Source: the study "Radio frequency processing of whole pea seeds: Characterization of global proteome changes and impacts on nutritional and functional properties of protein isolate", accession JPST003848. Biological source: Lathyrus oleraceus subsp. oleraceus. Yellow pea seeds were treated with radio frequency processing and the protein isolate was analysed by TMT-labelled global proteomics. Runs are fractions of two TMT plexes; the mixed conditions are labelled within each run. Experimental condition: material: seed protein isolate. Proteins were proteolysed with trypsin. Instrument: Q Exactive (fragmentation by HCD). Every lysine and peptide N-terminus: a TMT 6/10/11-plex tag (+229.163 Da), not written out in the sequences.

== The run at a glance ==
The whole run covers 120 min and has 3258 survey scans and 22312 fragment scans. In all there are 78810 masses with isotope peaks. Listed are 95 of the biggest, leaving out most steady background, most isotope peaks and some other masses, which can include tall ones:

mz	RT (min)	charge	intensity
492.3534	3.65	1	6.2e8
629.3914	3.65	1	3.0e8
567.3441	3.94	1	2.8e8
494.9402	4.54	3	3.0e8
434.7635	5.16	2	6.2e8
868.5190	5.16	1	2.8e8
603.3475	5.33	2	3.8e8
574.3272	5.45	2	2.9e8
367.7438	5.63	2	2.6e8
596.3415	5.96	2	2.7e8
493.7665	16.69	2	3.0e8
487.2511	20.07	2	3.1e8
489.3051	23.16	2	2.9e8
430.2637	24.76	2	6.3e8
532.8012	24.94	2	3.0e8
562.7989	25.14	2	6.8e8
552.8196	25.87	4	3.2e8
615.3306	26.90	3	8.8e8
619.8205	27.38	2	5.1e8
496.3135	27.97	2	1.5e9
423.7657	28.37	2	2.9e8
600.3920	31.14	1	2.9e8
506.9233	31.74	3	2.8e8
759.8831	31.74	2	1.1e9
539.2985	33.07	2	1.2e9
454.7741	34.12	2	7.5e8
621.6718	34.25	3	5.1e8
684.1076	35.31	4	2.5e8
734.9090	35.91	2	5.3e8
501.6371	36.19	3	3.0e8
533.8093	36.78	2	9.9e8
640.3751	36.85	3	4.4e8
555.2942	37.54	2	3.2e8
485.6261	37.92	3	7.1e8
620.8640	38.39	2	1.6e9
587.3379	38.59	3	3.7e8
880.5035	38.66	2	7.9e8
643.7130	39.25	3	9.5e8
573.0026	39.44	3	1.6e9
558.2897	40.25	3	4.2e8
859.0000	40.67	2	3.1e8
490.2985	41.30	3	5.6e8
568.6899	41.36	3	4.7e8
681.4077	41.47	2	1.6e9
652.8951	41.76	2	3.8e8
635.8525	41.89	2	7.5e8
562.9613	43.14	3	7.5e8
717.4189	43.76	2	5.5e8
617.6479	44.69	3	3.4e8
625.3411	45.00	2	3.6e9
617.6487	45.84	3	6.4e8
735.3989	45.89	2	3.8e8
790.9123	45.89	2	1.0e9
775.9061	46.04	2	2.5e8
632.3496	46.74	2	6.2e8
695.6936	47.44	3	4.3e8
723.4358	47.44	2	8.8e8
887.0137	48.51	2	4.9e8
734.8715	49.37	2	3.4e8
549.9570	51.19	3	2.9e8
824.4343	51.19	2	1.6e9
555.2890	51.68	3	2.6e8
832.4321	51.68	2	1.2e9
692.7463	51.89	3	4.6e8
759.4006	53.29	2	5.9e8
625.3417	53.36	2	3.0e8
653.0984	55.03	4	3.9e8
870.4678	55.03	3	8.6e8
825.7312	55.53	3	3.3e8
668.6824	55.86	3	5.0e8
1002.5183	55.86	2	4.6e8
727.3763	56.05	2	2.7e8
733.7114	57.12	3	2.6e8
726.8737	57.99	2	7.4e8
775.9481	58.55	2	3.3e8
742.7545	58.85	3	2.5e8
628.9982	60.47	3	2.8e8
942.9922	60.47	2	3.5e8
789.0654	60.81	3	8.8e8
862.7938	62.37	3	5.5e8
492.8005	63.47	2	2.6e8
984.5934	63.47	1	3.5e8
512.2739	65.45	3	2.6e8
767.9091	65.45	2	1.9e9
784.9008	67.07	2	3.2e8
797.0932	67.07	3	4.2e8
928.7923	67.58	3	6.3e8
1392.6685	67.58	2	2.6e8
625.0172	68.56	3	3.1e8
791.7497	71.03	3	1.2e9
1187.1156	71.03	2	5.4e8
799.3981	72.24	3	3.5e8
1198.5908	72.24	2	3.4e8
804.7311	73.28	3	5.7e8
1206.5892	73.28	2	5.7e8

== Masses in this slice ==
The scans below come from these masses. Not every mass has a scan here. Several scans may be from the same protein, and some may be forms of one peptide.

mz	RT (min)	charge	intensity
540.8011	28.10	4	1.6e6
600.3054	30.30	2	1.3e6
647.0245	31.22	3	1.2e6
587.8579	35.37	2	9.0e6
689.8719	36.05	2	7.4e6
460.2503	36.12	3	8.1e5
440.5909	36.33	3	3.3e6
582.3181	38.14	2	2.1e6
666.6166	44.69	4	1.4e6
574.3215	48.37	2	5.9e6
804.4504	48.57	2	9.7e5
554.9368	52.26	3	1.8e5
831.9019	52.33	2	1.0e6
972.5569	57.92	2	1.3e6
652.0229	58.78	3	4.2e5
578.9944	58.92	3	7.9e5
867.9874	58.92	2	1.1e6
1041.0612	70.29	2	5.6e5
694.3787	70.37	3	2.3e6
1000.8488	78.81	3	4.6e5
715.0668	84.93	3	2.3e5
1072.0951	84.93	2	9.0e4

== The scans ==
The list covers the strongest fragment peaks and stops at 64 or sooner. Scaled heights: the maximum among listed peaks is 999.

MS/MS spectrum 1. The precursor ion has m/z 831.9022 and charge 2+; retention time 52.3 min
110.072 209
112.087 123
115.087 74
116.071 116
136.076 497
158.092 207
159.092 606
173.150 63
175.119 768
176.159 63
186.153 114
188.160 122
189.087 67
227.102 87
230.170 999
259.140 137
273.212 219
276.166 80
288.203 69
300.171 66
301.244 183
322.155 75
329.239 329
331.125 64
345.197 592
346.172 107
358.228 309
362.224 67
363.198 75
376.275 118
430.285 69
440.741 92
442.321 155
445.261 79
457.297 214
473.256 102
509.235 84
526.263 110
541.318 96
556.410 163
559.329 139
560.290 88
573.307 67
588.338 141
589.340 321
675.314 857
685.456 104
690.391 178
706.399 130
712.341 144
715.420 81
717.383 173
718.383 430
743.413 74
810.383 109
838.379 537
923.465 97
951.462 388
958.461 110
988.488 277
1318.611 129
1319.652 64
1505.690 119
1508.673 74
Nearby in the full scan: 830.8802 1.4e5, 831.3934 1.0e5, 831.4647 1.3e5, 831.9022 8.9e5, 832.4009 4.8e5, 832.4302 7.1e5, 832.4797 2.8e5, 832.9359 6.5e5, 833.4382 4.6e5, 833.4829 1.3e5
Explained peaks:
mz,ion
175.119,y1
276.166,y2
363.198,y3
526.263,y4
712.341,y5
988.488,y7
1318.611,y10
345.197,b1
473.256,b2
560.290,b3
675.314,b4
838.379,b5
951.462,b6
158.092,y1-NH3
259.140,y2-NH3
346.172,y3-NH3
509.235,y4-NH3
445.261,a2
810.383,a5
923.465,a6
189.087,internal ST
300.171,internal LW
331.125,internal QSD
112.087,R-NH3 immonium
136.076,Y immonium
159.092,W immonium
230.170,intact tag
Best hit: DQSDYLWYSTR (prob. 99%)
Source protein: Beta-galactosidase (KIW84_071897, A0A9D4VLY0)
Likely interfering peptide: DLTFPGSAQEVDR/2 at m/z 832.43, with b3 559.329, b4 706.399, y9 958.461, y12 1319.652

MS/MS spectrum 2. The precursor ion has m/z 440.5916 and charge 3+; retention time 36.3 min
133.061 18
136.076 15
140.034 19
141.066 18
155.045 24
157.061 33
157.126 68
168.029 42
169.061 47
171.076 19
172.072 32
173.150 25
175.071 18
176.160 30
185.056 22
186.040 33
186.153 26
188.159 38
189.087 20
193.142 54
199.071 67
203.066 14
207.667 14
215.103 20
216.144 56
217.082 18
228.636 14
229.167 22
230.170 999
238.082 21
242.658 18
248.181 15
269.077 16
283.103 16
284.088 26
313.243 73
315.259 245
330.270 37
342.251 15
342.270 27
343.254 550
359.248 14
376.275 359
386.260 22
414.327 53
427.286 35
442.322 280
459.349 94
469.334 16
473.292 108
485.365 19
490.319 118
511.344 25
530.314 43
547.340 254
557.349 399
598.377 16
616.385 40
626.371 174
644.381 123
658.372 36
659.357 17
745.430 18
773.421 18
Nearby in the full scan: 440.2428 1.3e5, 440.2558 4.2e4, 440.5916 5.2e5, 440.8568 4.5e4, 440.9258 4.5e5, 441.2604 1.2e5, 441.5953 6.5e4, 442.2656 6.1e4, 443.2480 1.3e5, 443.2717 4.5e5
Explained peaks:
mz,ion
376.275,y1
490.319,y2
547.340,y3
644.381,b4
773.421,b5
359.248,y1-NH3
473.292,y2-NH3
530.314,y3-NH3
658.372,y4-H2O
659.357,y4-NH3
626.371,b4-H2O
616.385,a4
745.430,a5
230.170,intact tag
Best hit: TALEEGNK (prob. 70%)
Source protein: Protein kinase domain-containing protein (KIW84_045899, A0A9D4XQ00), if the peptide is right

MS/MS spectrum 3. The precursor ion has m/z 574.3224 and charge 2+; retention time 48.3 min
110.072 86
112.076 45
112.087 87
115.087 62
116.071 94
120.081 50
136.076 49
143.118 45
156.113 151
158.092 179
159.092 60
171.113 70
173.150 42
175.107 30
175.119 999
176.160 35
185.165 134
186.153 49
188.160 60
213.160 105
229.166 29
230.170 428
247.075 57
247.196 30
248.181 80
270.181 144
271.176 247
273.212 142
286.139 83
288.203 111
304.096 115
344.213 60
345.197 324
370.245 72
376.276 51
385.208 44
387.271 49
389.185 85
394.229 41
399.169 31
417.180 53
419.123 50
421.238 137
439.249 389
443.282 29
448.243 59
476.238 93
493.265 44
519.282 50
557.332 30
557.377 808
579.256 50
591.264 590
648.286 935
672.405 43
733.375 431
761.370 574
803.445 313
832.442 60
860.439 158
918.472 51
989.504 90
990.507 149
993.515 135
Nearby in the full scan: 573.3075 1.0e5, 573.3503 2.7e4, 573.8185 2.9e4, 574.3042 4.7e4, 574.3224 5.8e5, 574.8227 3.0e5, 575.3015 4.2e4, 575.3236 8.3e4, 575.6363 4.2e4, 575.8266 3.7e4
Explained peaks:
mz,ion
175.119,y1
288.203,y2
387.271,y3
557.377,y5
672.405,y6
803.445,y7
345.197,b1
476.238,b2
591.264,b3
648.286,b4
761.370,b5
860.439,b6
158.092,y1-NH3
271.176,y2-NH3
370.245,y3-NH3
448.243,a2
733.375,a5
832.442,a6
143.118,internal GI-CO
171.113,internal GI
185.165,internal IV-CO
213.160,internal IV
247.075,internal MD
270.181,internal GIV
286.139,internal DGI
304.096,internal MDG
385.208,internal DGIV
417.180,internal MDGI
112.087,R-NH3 immonium
230.170,intact tag
Best hit: DMDGIVIR (prob. 99%)
Source protein: VOC domain-containing protein (KIW84_075951, A0A9D4VV01)

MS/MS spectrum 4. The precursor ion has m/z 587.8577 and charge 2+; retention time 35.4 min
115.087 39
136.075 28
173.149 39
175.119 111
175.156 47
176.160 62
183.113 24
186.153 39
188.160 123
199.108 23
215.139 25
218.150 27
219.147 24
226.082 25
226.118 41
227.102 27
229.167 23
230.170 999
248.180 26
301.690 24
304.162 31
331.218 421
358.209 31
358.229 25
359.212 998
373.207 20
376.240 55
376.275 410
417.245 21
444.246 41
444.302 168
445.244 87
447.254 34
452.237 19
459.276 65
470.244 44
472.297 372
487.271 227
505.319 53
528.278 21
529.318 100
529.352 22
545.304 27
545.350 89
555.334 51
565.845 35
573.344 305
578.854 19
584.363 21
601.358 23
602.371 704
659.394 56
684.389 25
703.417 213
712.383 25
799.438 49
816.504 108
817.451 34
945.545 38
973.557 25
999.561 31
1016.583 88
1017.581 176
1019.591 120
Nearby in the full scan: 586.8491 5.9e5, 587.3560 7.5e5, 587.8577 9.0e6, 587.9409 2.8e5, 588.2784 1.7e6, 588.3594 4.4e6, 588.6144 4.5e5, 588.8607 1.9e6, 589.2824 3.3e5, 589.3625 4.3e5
Explained peaks:
mz,ion
175.119,y1
331.218,y2
444.302,y3
703.417,y5
816.504,y6
359.212,b1
472.297,b2
578.854,p-H2O(2+)
230.170,intact tag
Best hit: EICRLRR (prob. 20%) / EICRIRR (prob. 20%)
Source protein: non-specific serine/threonine protein kinase (KIW84_043864, A0A9D4XGW1), if the peptide is right

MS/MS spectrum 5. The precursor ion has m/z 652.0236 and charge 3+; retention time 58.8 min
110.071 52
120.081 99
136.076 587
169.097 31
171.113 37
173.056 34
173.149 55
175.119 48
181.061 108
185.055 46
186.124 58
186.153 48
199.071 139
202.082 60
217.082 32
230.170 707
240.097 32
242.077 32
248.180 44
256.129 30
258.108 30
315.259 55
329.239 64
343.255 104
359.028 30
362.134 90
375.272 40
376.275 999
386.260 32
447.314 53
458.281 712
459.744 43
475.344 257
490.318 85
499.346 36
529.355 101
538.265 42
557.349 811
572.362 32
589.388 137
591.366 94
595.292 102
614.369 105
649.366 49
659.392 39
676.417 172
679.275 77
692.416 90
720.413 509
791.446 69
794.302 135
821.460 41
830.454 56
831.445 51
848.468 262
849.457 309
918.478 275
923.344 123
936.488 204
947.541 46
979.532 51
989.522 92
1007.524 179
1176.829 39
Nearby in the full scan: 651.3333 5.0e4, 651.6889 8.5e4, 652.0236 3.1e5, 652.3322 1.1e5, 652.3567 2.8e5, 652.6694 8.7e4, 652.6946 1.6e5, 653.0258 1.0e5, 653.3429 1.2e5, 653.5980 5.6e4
Explained peaks:
mz,ion
376.275,y1
475.344,y2
589.388,y3
676.417,y4
791.446,y5
848.468,y6
947.541,y7
343.255,b1
458.281,b2
557.349,b3
720.413,b4
849.457,b5
936.488,b6
1007.524,b7
572.362,y3-NH3
659.392,y4-NH3
830.454,y6-H2O
831.445,b5-H2O
918.478,b6-H2O
989.522,b7-H2O
315.259,a1
529.355,a3
692.416,a4
821.460,a5
979.532,a7
171.113,internal AV
173.056,internal GD
199.071,internal ES-H2O
202.082,internal SN
217.082,internal ES
136.076,Y immonium
230.170,intact tag
Best hit: LDVYESAVGDSNVK (prob. 99%)
Source protein: Signal recognition particle subunit SRP68 (KIW84_071030, A0A9D4VHR4)

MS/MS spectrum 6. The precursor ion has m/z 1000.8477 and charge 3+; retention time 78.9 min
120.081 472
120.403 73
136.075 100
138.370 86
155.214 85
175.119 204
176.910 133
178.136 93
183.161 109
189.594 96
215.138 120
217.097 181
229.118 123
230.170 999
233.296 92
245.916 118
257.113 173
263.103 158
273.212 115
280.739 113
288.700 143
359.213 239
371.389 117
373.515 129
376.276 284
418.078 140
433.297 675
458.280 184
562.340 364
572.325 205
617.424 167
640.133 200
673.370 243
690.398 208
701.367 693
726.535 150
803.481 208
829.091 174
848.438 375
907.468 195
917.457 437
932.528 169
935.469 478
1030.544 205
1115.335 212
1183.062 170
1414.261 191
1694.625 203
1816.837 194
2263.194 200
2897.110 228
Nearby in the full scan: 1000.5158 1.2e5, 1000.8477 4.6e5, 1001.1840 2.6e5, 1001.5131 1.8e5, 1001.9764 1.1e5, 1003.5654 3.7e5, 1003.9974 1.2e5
Explained peaks:
mz,ion
376.276,y1
433.297,y2
562.340,y3
690.398,y4
803.481,y5
932.528,y6
673.370,y10(2+)
359.213,b1
458.280,b2
572.325,b4
701.367,b5
848.438,b6
935.469,b7
917.457,b7-H2O
1030.544,b8-H2O
907.468,a7
263.103,internal FD
120.081,F immonium
230.170,intact tag
Best hit: EVGGEFSIFDGSVTGENLELQEGK via the M+1 peak (prob. 65%) / EVGGEFSIFDGSVTGEN[Deamidated]LELQEGK (prob. 35%)
Source protein: Activator of Hsp90 ATPase AHSA1-like N-terminal domain-containing protein (KIW84_062597, A0A9D5A3R6)

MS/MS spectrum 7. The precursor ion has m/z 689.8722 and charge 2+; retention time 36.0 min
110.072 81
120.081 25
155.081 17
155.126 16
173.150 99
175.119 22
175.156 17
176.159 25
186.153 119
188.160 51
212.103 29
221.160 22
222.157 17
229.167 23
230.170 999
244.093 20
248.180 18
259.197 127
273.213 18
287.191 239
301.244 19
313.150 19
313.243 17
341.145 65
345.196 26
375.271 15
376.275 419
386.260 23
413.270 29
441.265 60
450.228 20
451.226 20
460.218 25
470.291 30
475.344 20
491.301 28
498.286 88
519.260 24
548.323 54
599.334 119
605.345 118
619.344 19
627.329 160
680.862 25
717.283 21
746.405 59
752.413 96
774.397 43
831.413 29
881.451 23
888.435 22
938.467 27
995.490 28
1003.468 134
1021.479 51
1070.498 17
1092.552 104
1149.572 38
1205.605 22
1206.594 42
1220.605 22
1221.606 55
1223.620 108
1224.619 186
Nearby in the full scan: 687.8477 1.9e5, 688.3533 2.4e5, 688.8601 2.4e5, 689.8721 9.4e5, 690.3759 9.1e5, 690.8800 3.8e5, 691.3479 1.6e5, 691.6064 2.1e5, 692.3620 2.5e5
Explained peaks:
mz,ion
376.275,y1
491.301,y2
548.323,y3
605.345,y4
752.413,y5
881.451,y6
938.467,y7
995.490,y8
1092.552,y9
287.191,b1
441.265,b3
498.286,b4
627.329,b5
774.397,b6
831.413,b7
888.435,b8
1003.468,b9
259.197,a1
413.270,a3
470.291,a4
599.334,a5
746.405,a6
680.862,p-H2O(2+)
155.081,internal PG
212.103,internal PGG
244.093,internal GGE
341.145,internal PGGE
120.081,F immonium
230.170,intact tag
Best hit: GPGGEFGGDK (prob. 99%)
Source protein: 40S ribosomal protein S10-A (KIW84_025367, A0A9D4YMM7)

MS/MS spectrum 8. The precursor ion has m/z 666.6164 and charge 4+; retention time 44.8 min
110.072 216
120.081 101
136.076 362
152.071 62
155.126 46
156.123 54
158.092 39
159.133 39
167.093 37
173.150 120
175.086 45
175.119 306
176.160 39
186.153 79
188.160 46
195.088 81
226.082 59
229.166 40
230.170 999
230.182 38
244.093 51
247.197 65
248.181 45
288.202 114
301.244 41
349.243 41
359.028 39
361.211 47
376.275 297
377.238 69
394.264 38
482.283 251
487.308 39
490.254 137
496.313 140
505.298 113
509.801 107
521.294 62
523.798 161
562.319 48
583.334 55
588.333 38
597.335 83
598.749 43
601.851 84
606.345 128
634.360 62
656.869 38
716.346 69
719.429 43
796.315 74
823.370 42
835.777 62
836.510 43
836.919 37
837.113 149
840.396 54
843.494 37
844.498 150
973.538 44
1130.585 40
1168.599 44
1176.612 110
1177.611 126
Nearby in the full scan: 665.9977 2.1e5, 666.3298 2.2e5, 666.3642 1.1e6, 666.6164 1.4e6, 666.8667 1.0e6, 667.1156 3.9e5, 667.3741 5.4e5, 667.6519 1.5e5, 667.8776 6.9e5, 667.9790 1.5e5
Explained peaks:
mz,ion
376.275,y1
634.360,y3
496.313,y4(2+)
523.798,b6(2+)
597.335,b7(2+)
487.308,y2-H2O
843.494,b4-NH3
120.081,F immonium
230.170,intact tag
844.498,b4-NH3 M+1
Best hit: SKGEGEFFESDKEEK via the M+1 peak (prob. 90%)
Source protein: a variant or close relative of 60S ribosomal protein L6 (KIW84_052090, A0A9D4WR70)

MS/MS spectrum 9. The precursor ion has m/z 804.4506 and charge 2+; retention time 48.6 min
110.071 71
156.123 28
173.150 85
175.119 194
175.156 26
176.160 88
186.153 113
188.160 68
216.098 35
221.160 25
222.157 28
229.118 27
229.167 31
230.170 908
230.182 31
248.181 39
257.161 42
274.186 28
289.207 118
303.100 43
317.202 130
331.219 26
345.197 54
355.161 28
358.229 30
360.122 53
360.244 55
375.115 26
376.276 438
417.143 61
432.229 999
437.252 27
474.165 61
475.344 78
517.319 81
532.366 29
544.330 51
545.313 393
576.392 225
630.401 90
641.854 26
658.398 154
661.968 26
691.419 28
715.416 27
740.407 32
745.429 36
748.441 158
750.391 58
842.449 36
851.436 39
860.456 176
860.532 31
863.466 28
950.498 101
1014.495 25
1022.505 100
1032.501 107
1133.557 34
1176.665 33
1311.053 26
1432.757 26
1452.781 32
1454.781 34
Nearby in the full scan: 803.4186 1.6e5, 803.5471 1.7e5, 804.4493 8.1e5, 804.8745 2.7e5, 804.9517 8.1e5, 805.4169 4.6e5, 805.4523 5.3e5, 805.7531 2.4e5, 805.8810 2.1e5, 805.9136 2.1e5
Explained peaks:
mz,ion
376.276,y1
475.344,y2
576.392,y3
691.419,y4
748.441,y5
863.466,y6
950.498,y7
1176.665,y9
317.202,b1
432.229,b2
545.313,b3
658.398,b4
745.429,b5
860.456,b6
1032.501,b8
1133.557,b9
842.449,b6-H2O
1014.495,b8-H2O
289.207,a1
517.319,a3
630.401,a4
229.118,internal DL
375.115,internal SDGD
230.170,intact tag
Best hit: SDLISDGDTVK (prob. 99%)
Source protein: ATP-dependent (S)-NAD(P)H-hydrate dehydratase (KIW84_014939, A0A9D5H090)

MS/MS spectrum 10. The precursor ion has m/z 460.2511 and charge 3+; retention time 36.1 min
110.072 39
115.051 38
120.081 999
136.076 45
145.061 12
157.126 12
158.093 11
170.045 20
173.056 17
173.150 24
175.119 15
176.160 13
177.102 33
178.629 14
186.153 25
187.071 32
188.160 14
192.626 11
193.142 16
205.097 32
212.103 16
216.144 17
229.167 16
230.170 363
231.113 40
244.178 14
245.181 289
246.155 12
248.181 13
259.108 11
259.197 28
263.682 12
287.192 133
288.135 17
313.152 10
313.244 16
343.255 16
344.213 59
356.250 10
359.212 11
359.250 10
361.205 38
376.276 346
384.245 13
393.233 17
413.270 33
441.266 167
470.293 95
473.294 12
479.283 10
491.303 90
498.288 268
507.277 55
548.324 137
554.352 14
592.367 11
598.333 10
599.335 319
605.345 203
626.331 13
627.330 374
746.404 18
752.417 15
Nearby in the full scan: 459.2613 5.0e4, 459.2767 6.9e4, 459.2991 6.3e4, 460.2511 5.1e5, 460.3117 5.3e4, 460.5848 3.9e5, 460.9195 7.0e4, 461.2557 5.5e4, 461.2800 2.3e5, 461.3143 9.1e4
Same neutral mass as scan 7, in a different charge state and at about the same time. The peaks in common include scan 7's b3, b4, b5, y1, y2, y3, y4 and y5.
Explained peaks:
mz,ion
376.276,y1
491.303,y2
246.155,y2(2+)
548.324,y3
605.345,y4
752.417,y5
287.192,b1
384.245,b2
441.266,b3
498.288,b4
627.330,b5
359.250,y1-NH3
473.294,y2-H2O
259.197,a1
356.250,a2
413.270,a3
470.293,a4
599.335,a5
115.051,internal GG
145.061,internal GD-CO
173.056,internal GD
177.102,internal FG-CO
187.071,internal GE
205.097,internal FG
212.103,internal PGG
120.081,F immonium
230.170,intact tag
Best hit: GPGGEFGGDK (prob. 99%)
Source protein: 40S ribosomal protein S10-A (KIW84_025367, A0A9D4YMM7)

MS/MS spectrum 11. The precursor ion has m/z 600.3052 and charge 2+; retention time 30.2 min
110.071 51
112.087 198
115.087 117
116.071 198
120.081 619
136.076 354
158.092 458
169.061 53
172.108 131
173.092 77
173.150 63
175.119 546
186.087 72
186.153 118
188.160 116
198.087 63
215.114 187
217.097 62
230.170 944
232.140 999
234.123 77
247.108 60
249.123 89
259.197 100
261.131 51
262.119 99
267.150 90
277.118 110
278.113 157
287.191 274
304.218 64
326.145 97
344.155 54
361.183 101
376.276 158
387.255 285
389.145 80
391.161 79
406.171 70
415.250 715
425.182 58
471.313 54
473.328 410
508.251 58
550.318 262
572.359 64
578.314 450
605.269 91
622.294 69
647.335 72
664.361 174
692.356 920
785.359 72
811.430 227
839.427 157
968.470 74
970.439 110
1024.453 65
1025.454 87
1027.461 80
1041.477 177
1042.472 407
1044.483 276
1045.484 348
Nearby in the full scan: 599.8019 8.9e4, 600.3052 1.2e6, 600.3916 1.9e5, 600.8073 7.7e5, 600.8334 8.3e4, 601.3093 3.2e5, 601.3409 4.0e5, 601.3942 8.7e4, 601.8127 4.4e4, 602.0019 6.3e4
Explained peaks:
mz,ion
175.119,y1
232.140,y2
361.183,y3
508.251,y4
622.294,y5
785.359,y6
287.191,b1
415.250,b2
578.314,b3
692.356,b4
839.427,b5
968.470,b6
158.092,y1-NH3
215.114,y2-NH3
344.155,y3-NH3
605.269,y5-NH3
259.197,a1
387.255,a2
550.318,a3
664.361,a4
811.430,a5
234.123,internal NF-CO
249.123,internal FE-CO
262.119,internal NF
277.118,internal FE
278.113,internal YN
391.161,internal NFE
406.171,internal QYN
425.182,internal YNF
112.087,R-NH3 immonium
120.081,F immonium
136.076,Y immonium
230.170,intact tag
Best hit: GQYNFEGR (prob. 99%)
Source protein: Beta-galactosidase (KIW84_071897, A0A9D4VLY0)

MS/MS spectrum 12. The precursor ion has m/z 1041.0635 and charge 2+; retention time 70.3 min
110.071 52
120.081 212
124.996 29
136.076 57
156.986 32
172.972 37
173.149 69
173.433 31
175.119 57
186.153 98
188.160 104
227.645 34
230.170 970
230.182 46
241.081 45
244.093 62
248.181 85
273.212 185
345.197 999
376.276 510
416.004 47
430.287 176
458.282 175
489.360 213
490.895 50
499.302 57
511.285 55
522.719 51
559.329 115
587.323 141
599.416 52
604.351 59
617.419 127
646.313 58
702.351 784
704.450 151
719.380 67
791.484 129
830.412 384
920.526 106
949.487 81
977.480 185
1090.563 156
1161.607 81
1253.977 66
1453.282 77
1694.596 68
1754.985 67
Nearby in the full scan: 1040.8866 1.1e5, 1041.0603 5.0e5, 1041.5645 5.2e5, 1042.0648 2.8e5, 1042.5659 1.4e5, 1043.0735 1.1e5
Explained peaks:
mz,ion
376.276,y1
489.360,y2
617.419,y3
704.450,y4
791.484,y5
920.526,y6
345.197,b1
458.282,b2
587.323,b3
702.351,b4
830.412,b5
977.480,b6
1090.563,b7
1161.607,b8
430.287,a2
559.329,a3
949.487,a6
244.093,internal DQ
120.081,F immonium
230.170,intact tag
Best hit: DIEDQFLAESSQLK (prob. 99%)
Source protein: NAB domain-containing protein (KIW84_070753, A0A9D4VIP6)

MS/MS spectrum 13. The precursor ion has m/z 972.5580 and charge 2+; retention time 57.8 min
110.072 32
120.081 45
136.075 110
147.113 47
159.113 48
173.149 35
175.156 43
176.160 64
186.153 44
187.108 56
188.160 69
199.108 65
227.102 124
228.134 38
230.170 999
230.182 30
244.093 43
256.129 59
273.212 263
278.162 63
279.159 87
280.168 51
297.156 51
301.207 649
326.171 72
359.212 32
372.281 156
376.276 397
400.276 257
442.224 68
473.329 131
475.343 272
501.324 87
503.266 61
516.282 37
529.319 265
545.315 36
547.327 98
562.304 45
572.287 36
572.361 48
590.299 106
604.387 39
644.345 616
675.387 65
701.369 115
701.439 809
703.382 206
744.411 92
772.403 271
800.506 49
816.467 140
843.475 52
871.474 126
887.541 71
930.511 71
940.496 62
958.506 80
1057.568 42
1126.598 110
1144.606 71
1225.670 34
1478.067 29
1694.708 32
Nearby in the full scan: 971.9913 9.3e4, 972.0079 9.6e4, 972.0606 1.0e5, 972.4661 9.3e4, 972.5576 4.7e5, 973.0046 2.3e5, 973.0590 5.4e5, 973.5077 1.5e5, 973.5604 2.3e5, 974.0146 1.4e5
Explained peaks:
mz,ion
376.276,y1
475.343,y2
604.387,y3
701.439,y4
800.506,y5
887.541,y6
301.207,b1
400.276,b2
529.319,b3
644.345,b4
701.369,b5
772.403,b6
871.474,b7
958.506,b8
1057.568,b9
1144.606,b10
940.496,b8-H2O
1126.598,b10-H2O
1225.670,b11-H2O
273.212,a1
372.281,a2
501.324,a3
744.411,a6
843.475,a7
930.511,a8
159.113,internal VS-CO
187.108,internal VS
199.108,internal PE-CO
227.102,internal PE
228.134,internal GAV
244.093,internal N[Deamidated]GA
326.171,internal VPE
230.170,intact tag
Best hit: AVEN[Deamidated]GAVSVSVPEVK (prob. 99%)
Source protein: VOC domain-containing protein (KIW84_075951, A0A9D4VV01)

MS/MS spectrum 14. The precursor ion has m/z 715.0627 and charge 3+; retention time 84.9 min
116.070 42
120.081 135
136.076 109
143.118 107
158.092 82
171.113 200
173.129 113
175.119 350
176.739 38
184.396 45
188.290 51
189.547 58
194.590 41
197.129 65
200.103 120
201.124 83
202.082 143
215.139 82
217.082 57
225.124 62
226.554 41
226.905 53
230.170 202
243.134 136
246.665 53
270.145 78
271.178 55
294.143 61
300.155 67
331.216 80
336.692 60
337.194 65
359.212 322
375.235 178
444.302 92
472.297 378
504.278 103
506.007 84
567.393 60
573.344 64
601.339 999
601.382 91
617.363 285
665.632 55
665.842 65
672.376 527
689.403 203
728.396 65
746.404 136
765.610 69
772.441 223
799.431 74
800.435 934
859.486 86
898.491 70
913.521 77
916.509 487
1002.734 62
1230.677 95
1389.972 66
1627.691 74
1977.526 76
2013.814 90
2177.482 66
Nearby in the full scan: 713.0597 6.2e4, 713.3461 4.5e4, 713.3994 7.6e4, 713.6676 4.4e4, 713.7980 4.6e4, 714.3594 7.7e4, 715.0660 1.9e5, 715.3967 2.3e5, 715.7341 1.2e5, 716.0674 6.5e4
Explained peaks:
mz,ion
175.119,y1
375.235,y3
504.278,y4
617.363,y5
746.404,y6
859.486,y7
916.509,y8
1230.677,y11
359.212,b1
472.297,b2
601.339,b3
672.376,b4
800.435,b5
913.521,b6
158.092,y1-NH3
271.178,y2-NH3
728.396,y6-H2O
898.491,y8-H2O
331.216,a1
444.302,a2
573.344,a3
772.441,a5
143.118,internal LG-CO
171.113,internal LG
173.129,internal IS-CO
200.103,internal AQ
201.124,internal IS
202.082,internal SN
215.139,internal LE-CO
217.082,internal ES
225.124,internal LE-H2O
243.134,internal LE
300.155,internal GLE
230.170,intact tag
Best hit: ELEAQISNLGLELESLR (prob. 99%)
Source protein: NAB domain-containing protein (KIW84_070753, A0A9D4VIP6)

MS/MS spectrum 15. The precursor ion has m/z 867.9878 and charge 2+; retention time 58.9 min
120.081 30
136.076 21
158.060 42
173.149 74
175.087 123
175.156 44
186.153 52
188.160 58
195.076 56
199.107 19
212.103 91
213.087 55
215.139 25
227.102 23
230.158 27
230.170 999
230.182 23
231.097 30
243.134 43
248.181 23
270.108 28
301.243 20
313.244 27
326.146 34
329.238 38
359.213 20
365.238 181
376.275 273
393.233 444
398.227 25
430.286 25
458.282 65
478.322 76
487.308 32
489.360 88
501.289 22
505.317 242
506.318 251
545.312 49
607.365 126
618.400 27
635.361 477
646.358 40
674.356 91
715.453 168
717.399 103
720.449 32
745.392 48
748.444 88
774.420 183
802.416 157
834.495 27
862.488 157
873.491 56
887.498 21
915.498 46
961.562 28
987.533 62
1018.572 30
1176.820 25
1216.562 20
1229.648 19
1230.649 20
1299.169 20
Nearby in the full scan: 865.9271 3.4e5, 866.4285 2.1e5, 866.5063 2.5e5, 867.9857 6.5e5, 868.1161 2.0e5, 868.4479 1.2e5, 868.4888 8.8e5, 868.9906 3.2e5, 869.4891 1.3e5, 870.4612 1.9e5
Explained peaks:
mz,ion
376.275,y1
505.317,y2
717.399,y4
774.420,y5
873.491,y6
987.533,y7
1229.648,y9
393.233,b1
506.318,b2
635.361,b3
748.444,b4
862.488,b5
961.562,b6
1018.572,b7
1230.649,b9
487.308,y2-H2O
365.238,a1
478.322,a2
607.365,a3
720.449,a4
834.495,a5
213.087,internal PD
215.139,internal IE-CO
243.134,internal IE
270.108,internal GPD
136.076,Y immonium
230.170,intact tag
Best hit: YIEINVGPDEK (prob. 99%)
Source protein: glutathione transferase (KIW84_040046, A0A9D4X6F4)

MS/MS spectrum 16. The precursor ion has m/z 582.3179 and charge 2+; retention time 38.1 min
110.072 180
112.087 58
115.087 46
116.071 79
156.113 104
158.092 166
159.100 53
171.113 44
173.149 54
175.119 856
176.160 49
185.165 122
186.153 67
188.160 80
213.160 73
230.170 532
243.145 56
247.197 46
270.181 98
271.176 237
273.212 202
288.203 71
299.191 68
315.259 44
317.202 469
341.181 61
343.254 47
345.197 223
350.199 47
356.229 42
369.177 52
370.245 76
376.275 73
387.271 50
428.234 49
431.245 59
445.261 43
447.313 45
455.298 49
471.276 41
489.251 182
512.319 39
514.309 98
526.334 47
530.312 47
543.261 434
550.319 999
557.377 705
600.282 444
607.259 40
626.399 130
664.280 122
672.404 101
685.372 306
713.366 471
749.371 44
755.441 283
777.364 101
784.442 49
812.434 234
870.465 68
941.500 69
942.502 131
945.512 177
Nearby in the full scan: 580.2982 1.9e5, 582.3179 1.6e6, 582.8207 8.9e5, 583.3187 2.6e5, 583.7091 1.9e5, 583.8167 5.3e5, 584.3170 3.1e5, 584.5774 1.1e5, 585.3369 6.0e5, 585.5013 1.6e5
Against scan 3, the neutral mass is about 15.99 Da heavier. Recurring here: scan 3's b1, y1, y2, y3, y5 and y6. Shifted by that mass: that scan's b3 to 607.259, b4 to 664.280, b5 to 777.364.
Explained peaks:
mz,ion
175.119,y1
288.203,y2
387.271,y3
557.377,y5
672.404,y6
345.197,b1
607.259,b3
664.280,b4
777.364,b5
158.092,y1-NH3
271.176,y2-NH3
370.245,y3-NH3
755.441,y7-CH4SO
428.234,b2-CH4SO
543.261,b3-CH4SO
600.282,b4-CH4SO
713.366,b5-CH4SO
812.434,b6-CH4SO
317.202,a1
749.371,a5
550.319,p-CH4SO(2+)
270.181,internal GIV
112.087,R-NH3 immonium
230.170,intact tag
Best hit: DM[Oxidation]DGIVIR (prob. 99%)
Source protein: VOC domain-containing protein (KIW84_075951, A0A9D4VV01)

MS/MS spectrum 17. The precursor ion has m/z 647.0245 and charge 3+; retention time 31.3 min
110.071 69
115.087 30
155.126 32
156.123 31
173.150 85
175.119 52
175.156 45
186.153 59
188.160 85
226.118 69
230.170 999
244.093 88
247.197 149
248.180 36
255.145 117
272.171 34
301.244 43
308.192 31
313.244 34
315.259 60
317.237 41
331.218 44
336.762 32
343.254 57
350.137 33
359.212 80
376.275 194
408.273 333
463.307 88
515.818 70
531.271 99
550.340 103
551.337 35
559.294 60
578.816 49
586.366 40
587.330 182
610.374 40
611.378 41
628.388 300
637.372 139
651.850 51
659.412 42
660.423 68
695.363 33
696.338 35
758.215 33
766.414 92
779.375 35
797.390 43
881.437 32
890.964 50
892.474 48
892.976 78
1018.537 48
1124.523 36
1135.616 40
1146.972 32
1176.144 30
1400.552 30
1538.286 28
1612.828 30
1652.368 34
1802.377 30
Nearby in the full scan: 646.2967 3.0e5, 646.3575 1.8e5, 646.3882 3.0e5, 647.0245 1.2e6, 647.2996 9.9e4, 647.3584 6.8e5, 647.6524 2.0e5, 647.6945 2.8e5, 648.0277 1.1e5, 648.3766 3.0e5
Explained peaks:
mz,ion
376.275,y1
463.307,y2
550.340,y3
637.372,y4
766.414,y5
881.437,y6
1124.523,y8
343.254,b1
408.273,b3(2+)
587.330,b6(2+)
651.850,b7(2+)
695.363,b8(2+)
578.816,b6-NH3(2+)
315.259,a1
230.170,intact tag
Best hit: LKDNEDESSSK (prob. 99%)
Source protein: NAB domain-containing protein (KIW84_070753, A0A9D4VIP6)

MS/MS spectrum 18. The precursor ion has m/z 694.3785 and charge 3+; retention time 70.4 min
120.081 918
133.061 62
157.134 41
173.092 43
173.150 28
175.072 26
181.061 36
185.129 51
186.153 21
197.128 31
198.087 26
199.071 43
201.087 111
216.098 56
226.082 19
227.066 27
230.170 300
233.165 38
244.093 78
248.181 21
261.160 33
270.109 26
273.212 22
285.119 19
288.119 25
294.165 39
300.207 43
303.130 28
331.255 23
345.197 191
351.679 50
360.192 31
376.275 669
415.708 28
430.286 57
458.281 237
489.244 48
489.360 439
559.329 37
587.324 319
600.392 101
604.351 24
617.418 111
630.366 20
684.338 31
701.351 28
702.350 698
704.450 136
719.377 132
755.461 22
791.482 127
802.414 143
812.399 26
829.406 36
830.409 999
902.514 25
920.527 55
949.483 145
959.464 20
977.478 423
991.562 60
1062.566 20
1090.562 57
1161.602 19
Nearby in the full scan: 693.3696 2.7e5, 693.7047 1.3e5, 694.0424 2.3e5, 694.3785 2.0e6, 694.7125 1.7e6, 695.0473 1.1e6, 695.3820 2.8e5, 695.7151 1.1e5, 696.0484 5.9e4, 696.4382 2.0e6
The same neutral mass as scan 12, in a different charge state and at about the same time. Shared peaks include that scan's b7, b8, y1, y2, y3, y4, y5 and y6.
Explained peaks:
mz,ion
376.275,y1
489.360,y2
617.418,y3
704.450,y4
791.482,y5
920.527,y6
991.562,y7
345.197,b1
458.281,b2
587.324,b3
702.350,b4
830.409,b5
977.478,b6
1090.562,b7
1161.602,b8
600.392,y3-NH3
902.514,y6-H2O
684.338,b4-H2O
812.399,b5-H2O
959.464,b6-H2O
430.286,a2
559.329,a3
802.414,a5
949.483,a6
1062.566,a7
157.134,internal LA-CO
173.092,internal AE-CO
175.072,internal SS
185.129,internal LA
198.087,internal SQ-H2O
201.087,internal AE
216.098,internal SQ
233.165,internal FL-CO
244.093,internal DQ
261.160,internal FL
270.109,internal AES-H2O
285.119,internal SSQ-H2O
288.119,internal AES
303.130,internal SSQ
120.081,F immonium
230.170,intact tag
Best hit: DIEDQFLAESSQLK (prob. 99%)
Source protein: NAB domain-containing protein (KIW84_070753, A0A9D4VIP6)

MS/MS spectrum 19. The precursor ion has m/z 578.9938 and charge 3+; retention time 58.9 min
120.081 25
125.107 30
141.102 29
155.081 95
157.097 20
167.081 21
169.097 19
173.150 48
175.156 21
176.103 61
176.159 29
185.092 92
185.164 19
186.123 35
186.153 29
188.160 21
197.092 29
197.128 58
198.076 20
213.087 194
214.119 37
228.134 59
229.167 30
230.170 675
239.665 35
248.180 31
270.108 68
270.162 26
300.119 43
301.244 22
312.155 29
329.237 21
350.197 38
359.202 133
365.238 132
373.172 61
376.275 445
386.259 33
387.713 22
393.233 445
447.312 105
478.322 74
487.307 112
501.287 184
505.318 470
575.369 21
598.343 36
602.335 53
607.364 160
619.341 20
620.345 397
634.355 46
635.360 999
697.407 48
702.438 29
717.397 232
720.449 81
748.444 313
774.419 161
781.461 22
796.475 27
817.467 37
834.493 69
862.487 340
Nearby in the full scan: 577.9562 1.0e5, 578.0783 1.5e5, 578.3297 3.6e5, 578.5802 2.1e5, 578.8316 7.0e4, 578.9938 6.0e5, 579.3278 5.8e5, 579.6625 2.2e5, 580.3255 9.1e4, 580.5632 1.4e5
The same neutral mass as scan 15, at another charge and at about the same time. Shared peaks include scan 15's b1, b3, b4, b5, y1, y2, y4 and y5.
Explained peaks:
mz,ion
376.275,y1
505.318,y2
620.345,y3
717.397,y4
359.202,y4(2+)
774.419,y5
387.713,y5(2+)
393.233,b1
635.360,b3
748.444,b4
862.487,b5
487.307,y2-H2O
602.335,y3-H2O
350.197,y4-H2O(2+)
365.238,a1
478.322,a2
607.364,a3
720.449,a4
834.493,a5
155.081,internal GP
157.097,internal VG
185.092,internal PD-CO
186.123,internal NV-CO
213.087,internal PD
214.119,internal NV
228.134,internal IN
270.108,internal GPD
230.170,intact tag
Best hit: YIEINVGPDEK (prob. 99%)
Source protein: glutathione transferase (KIW84_040046, A0A9D4X6F4)

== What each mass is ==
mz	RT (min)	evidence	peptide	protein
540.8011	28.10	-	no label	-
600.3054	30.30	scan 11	GQYNFEGR	Beta-galactosidase (A0A9D4VLY0)
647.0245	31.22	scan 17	LKDNEDESSSK	NAB domain-containing protein (A0A9D4VIP6)
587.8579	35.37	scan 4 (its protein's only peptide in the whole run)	EICRLRR (only a guess)	non-specific serine/threonine protein kinase (A0A9D4XGW1), if the peptide is right (rests on one peptide)
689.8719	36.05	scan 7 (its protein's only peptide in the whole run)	GPGGEFGGDK	40S ribosomal protein S10-A (A0A9D4YMM7) (rests on one peptide)
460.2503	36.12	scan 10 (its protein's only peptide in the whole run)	GPGGEFGGDK	40S ribosomal protein S10-A (A0A9D4YMM7) (rests on one peptide)
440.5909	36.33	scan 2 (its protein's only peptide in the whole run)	TALEEGNK (uncertain)	Protein kinase domain-containing protein (A0A9D4XQ00), if the peptide is right (rests on one peptide)
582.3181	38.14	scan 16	DM[Oxidation]DGIVIR	VOC domain-containing protein (A0A9D4VV01)
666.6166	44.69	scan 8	SKGEGEFFESDKEEK via the M+1 peak	a variant or close relative of 60S ribosomal protein L6 (A0A9D4WR70)
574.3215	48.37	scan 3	DMDGIVIR	VOC domain-containing protein (A0A9D4VV01)
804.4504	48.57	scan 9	SDLISDGDTVK	ATP-dependent (S)-NAD(P)H-hydrate dehydratase (A0A9D5H090)
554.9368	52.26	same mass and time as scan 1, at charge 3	DQSDYLWYSTR	Beta-galactosidase (A0A9D4VLY0)
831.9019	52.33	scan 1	DQSDYLWYSTR	Beta-galactosidase (A0A9D4VLY0)
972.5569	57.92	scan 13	AVEN[Deamidated]GAVSVSVPEVK	VOC domain-containing protein (A0A9D4VV01)
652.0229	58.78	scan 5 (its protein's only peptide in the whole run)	LDVYESAVGDSNVK	Signal recognition particle subunit SRP68 (A0A9D4VHR4) (rests on one peptide)
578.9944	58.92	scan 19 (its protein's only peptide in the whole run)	YIEINVGPDEK	glutathione transferase (A0A9D4X6F4) (rests on one peptide)
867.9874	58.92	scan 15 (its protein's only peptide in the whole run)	YIEINVGPDEK	glutathione transferase (A0A9D4X6F4) (rests on one peptide)
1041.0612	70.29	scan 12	DIEDQFLAESSQLK	NAB domain-containing protein (A0A9D4VIP6)
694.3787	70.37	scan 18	DIEDQFLAESSQLK	NAB domain-containing protein (A0A9D4VIP6)
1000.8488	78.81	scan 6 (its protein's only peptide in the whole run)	EVGGEFSIFDGSVTGENLELQEGK via the M+1 peak (uncertain)	Activator of Hsp90 ATPase AHSA1-like N-terminal domain-containing protein (A0A9D5A3R6) (rests on one peptide)
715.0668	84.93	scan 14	ELEAQISNLGLELESLR	NAB domain-containing protein (A0A9D4VIP6)
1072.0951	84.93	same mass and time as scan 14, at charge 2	ELEAQISNLGLELESLR	NAB domain-containing protein (A0A9D4VIP6)

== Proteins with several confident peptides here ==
- Scans 1 and 11: 2 peptides of Beta-galactosidase (KIW84_071897, A0A9D4VLY0). These scans cover residues 95-102 and 507-517 of its 893 residues.
- Scans 3, 13 and 16: 2 peptides of VOC domain-containing protein (KIW84_075951, A0A9D4VV01). These scans cover residues 99-113 and 124-131 of its 142 residues.
- Scans 12, 14, 17 and 18: 3 peptides of NAB domain-containing protein (KIW84_070753, A0A9D4VIP6). These scans cover residues 459-472, 502-518 and 917-927 of its 1613 residues.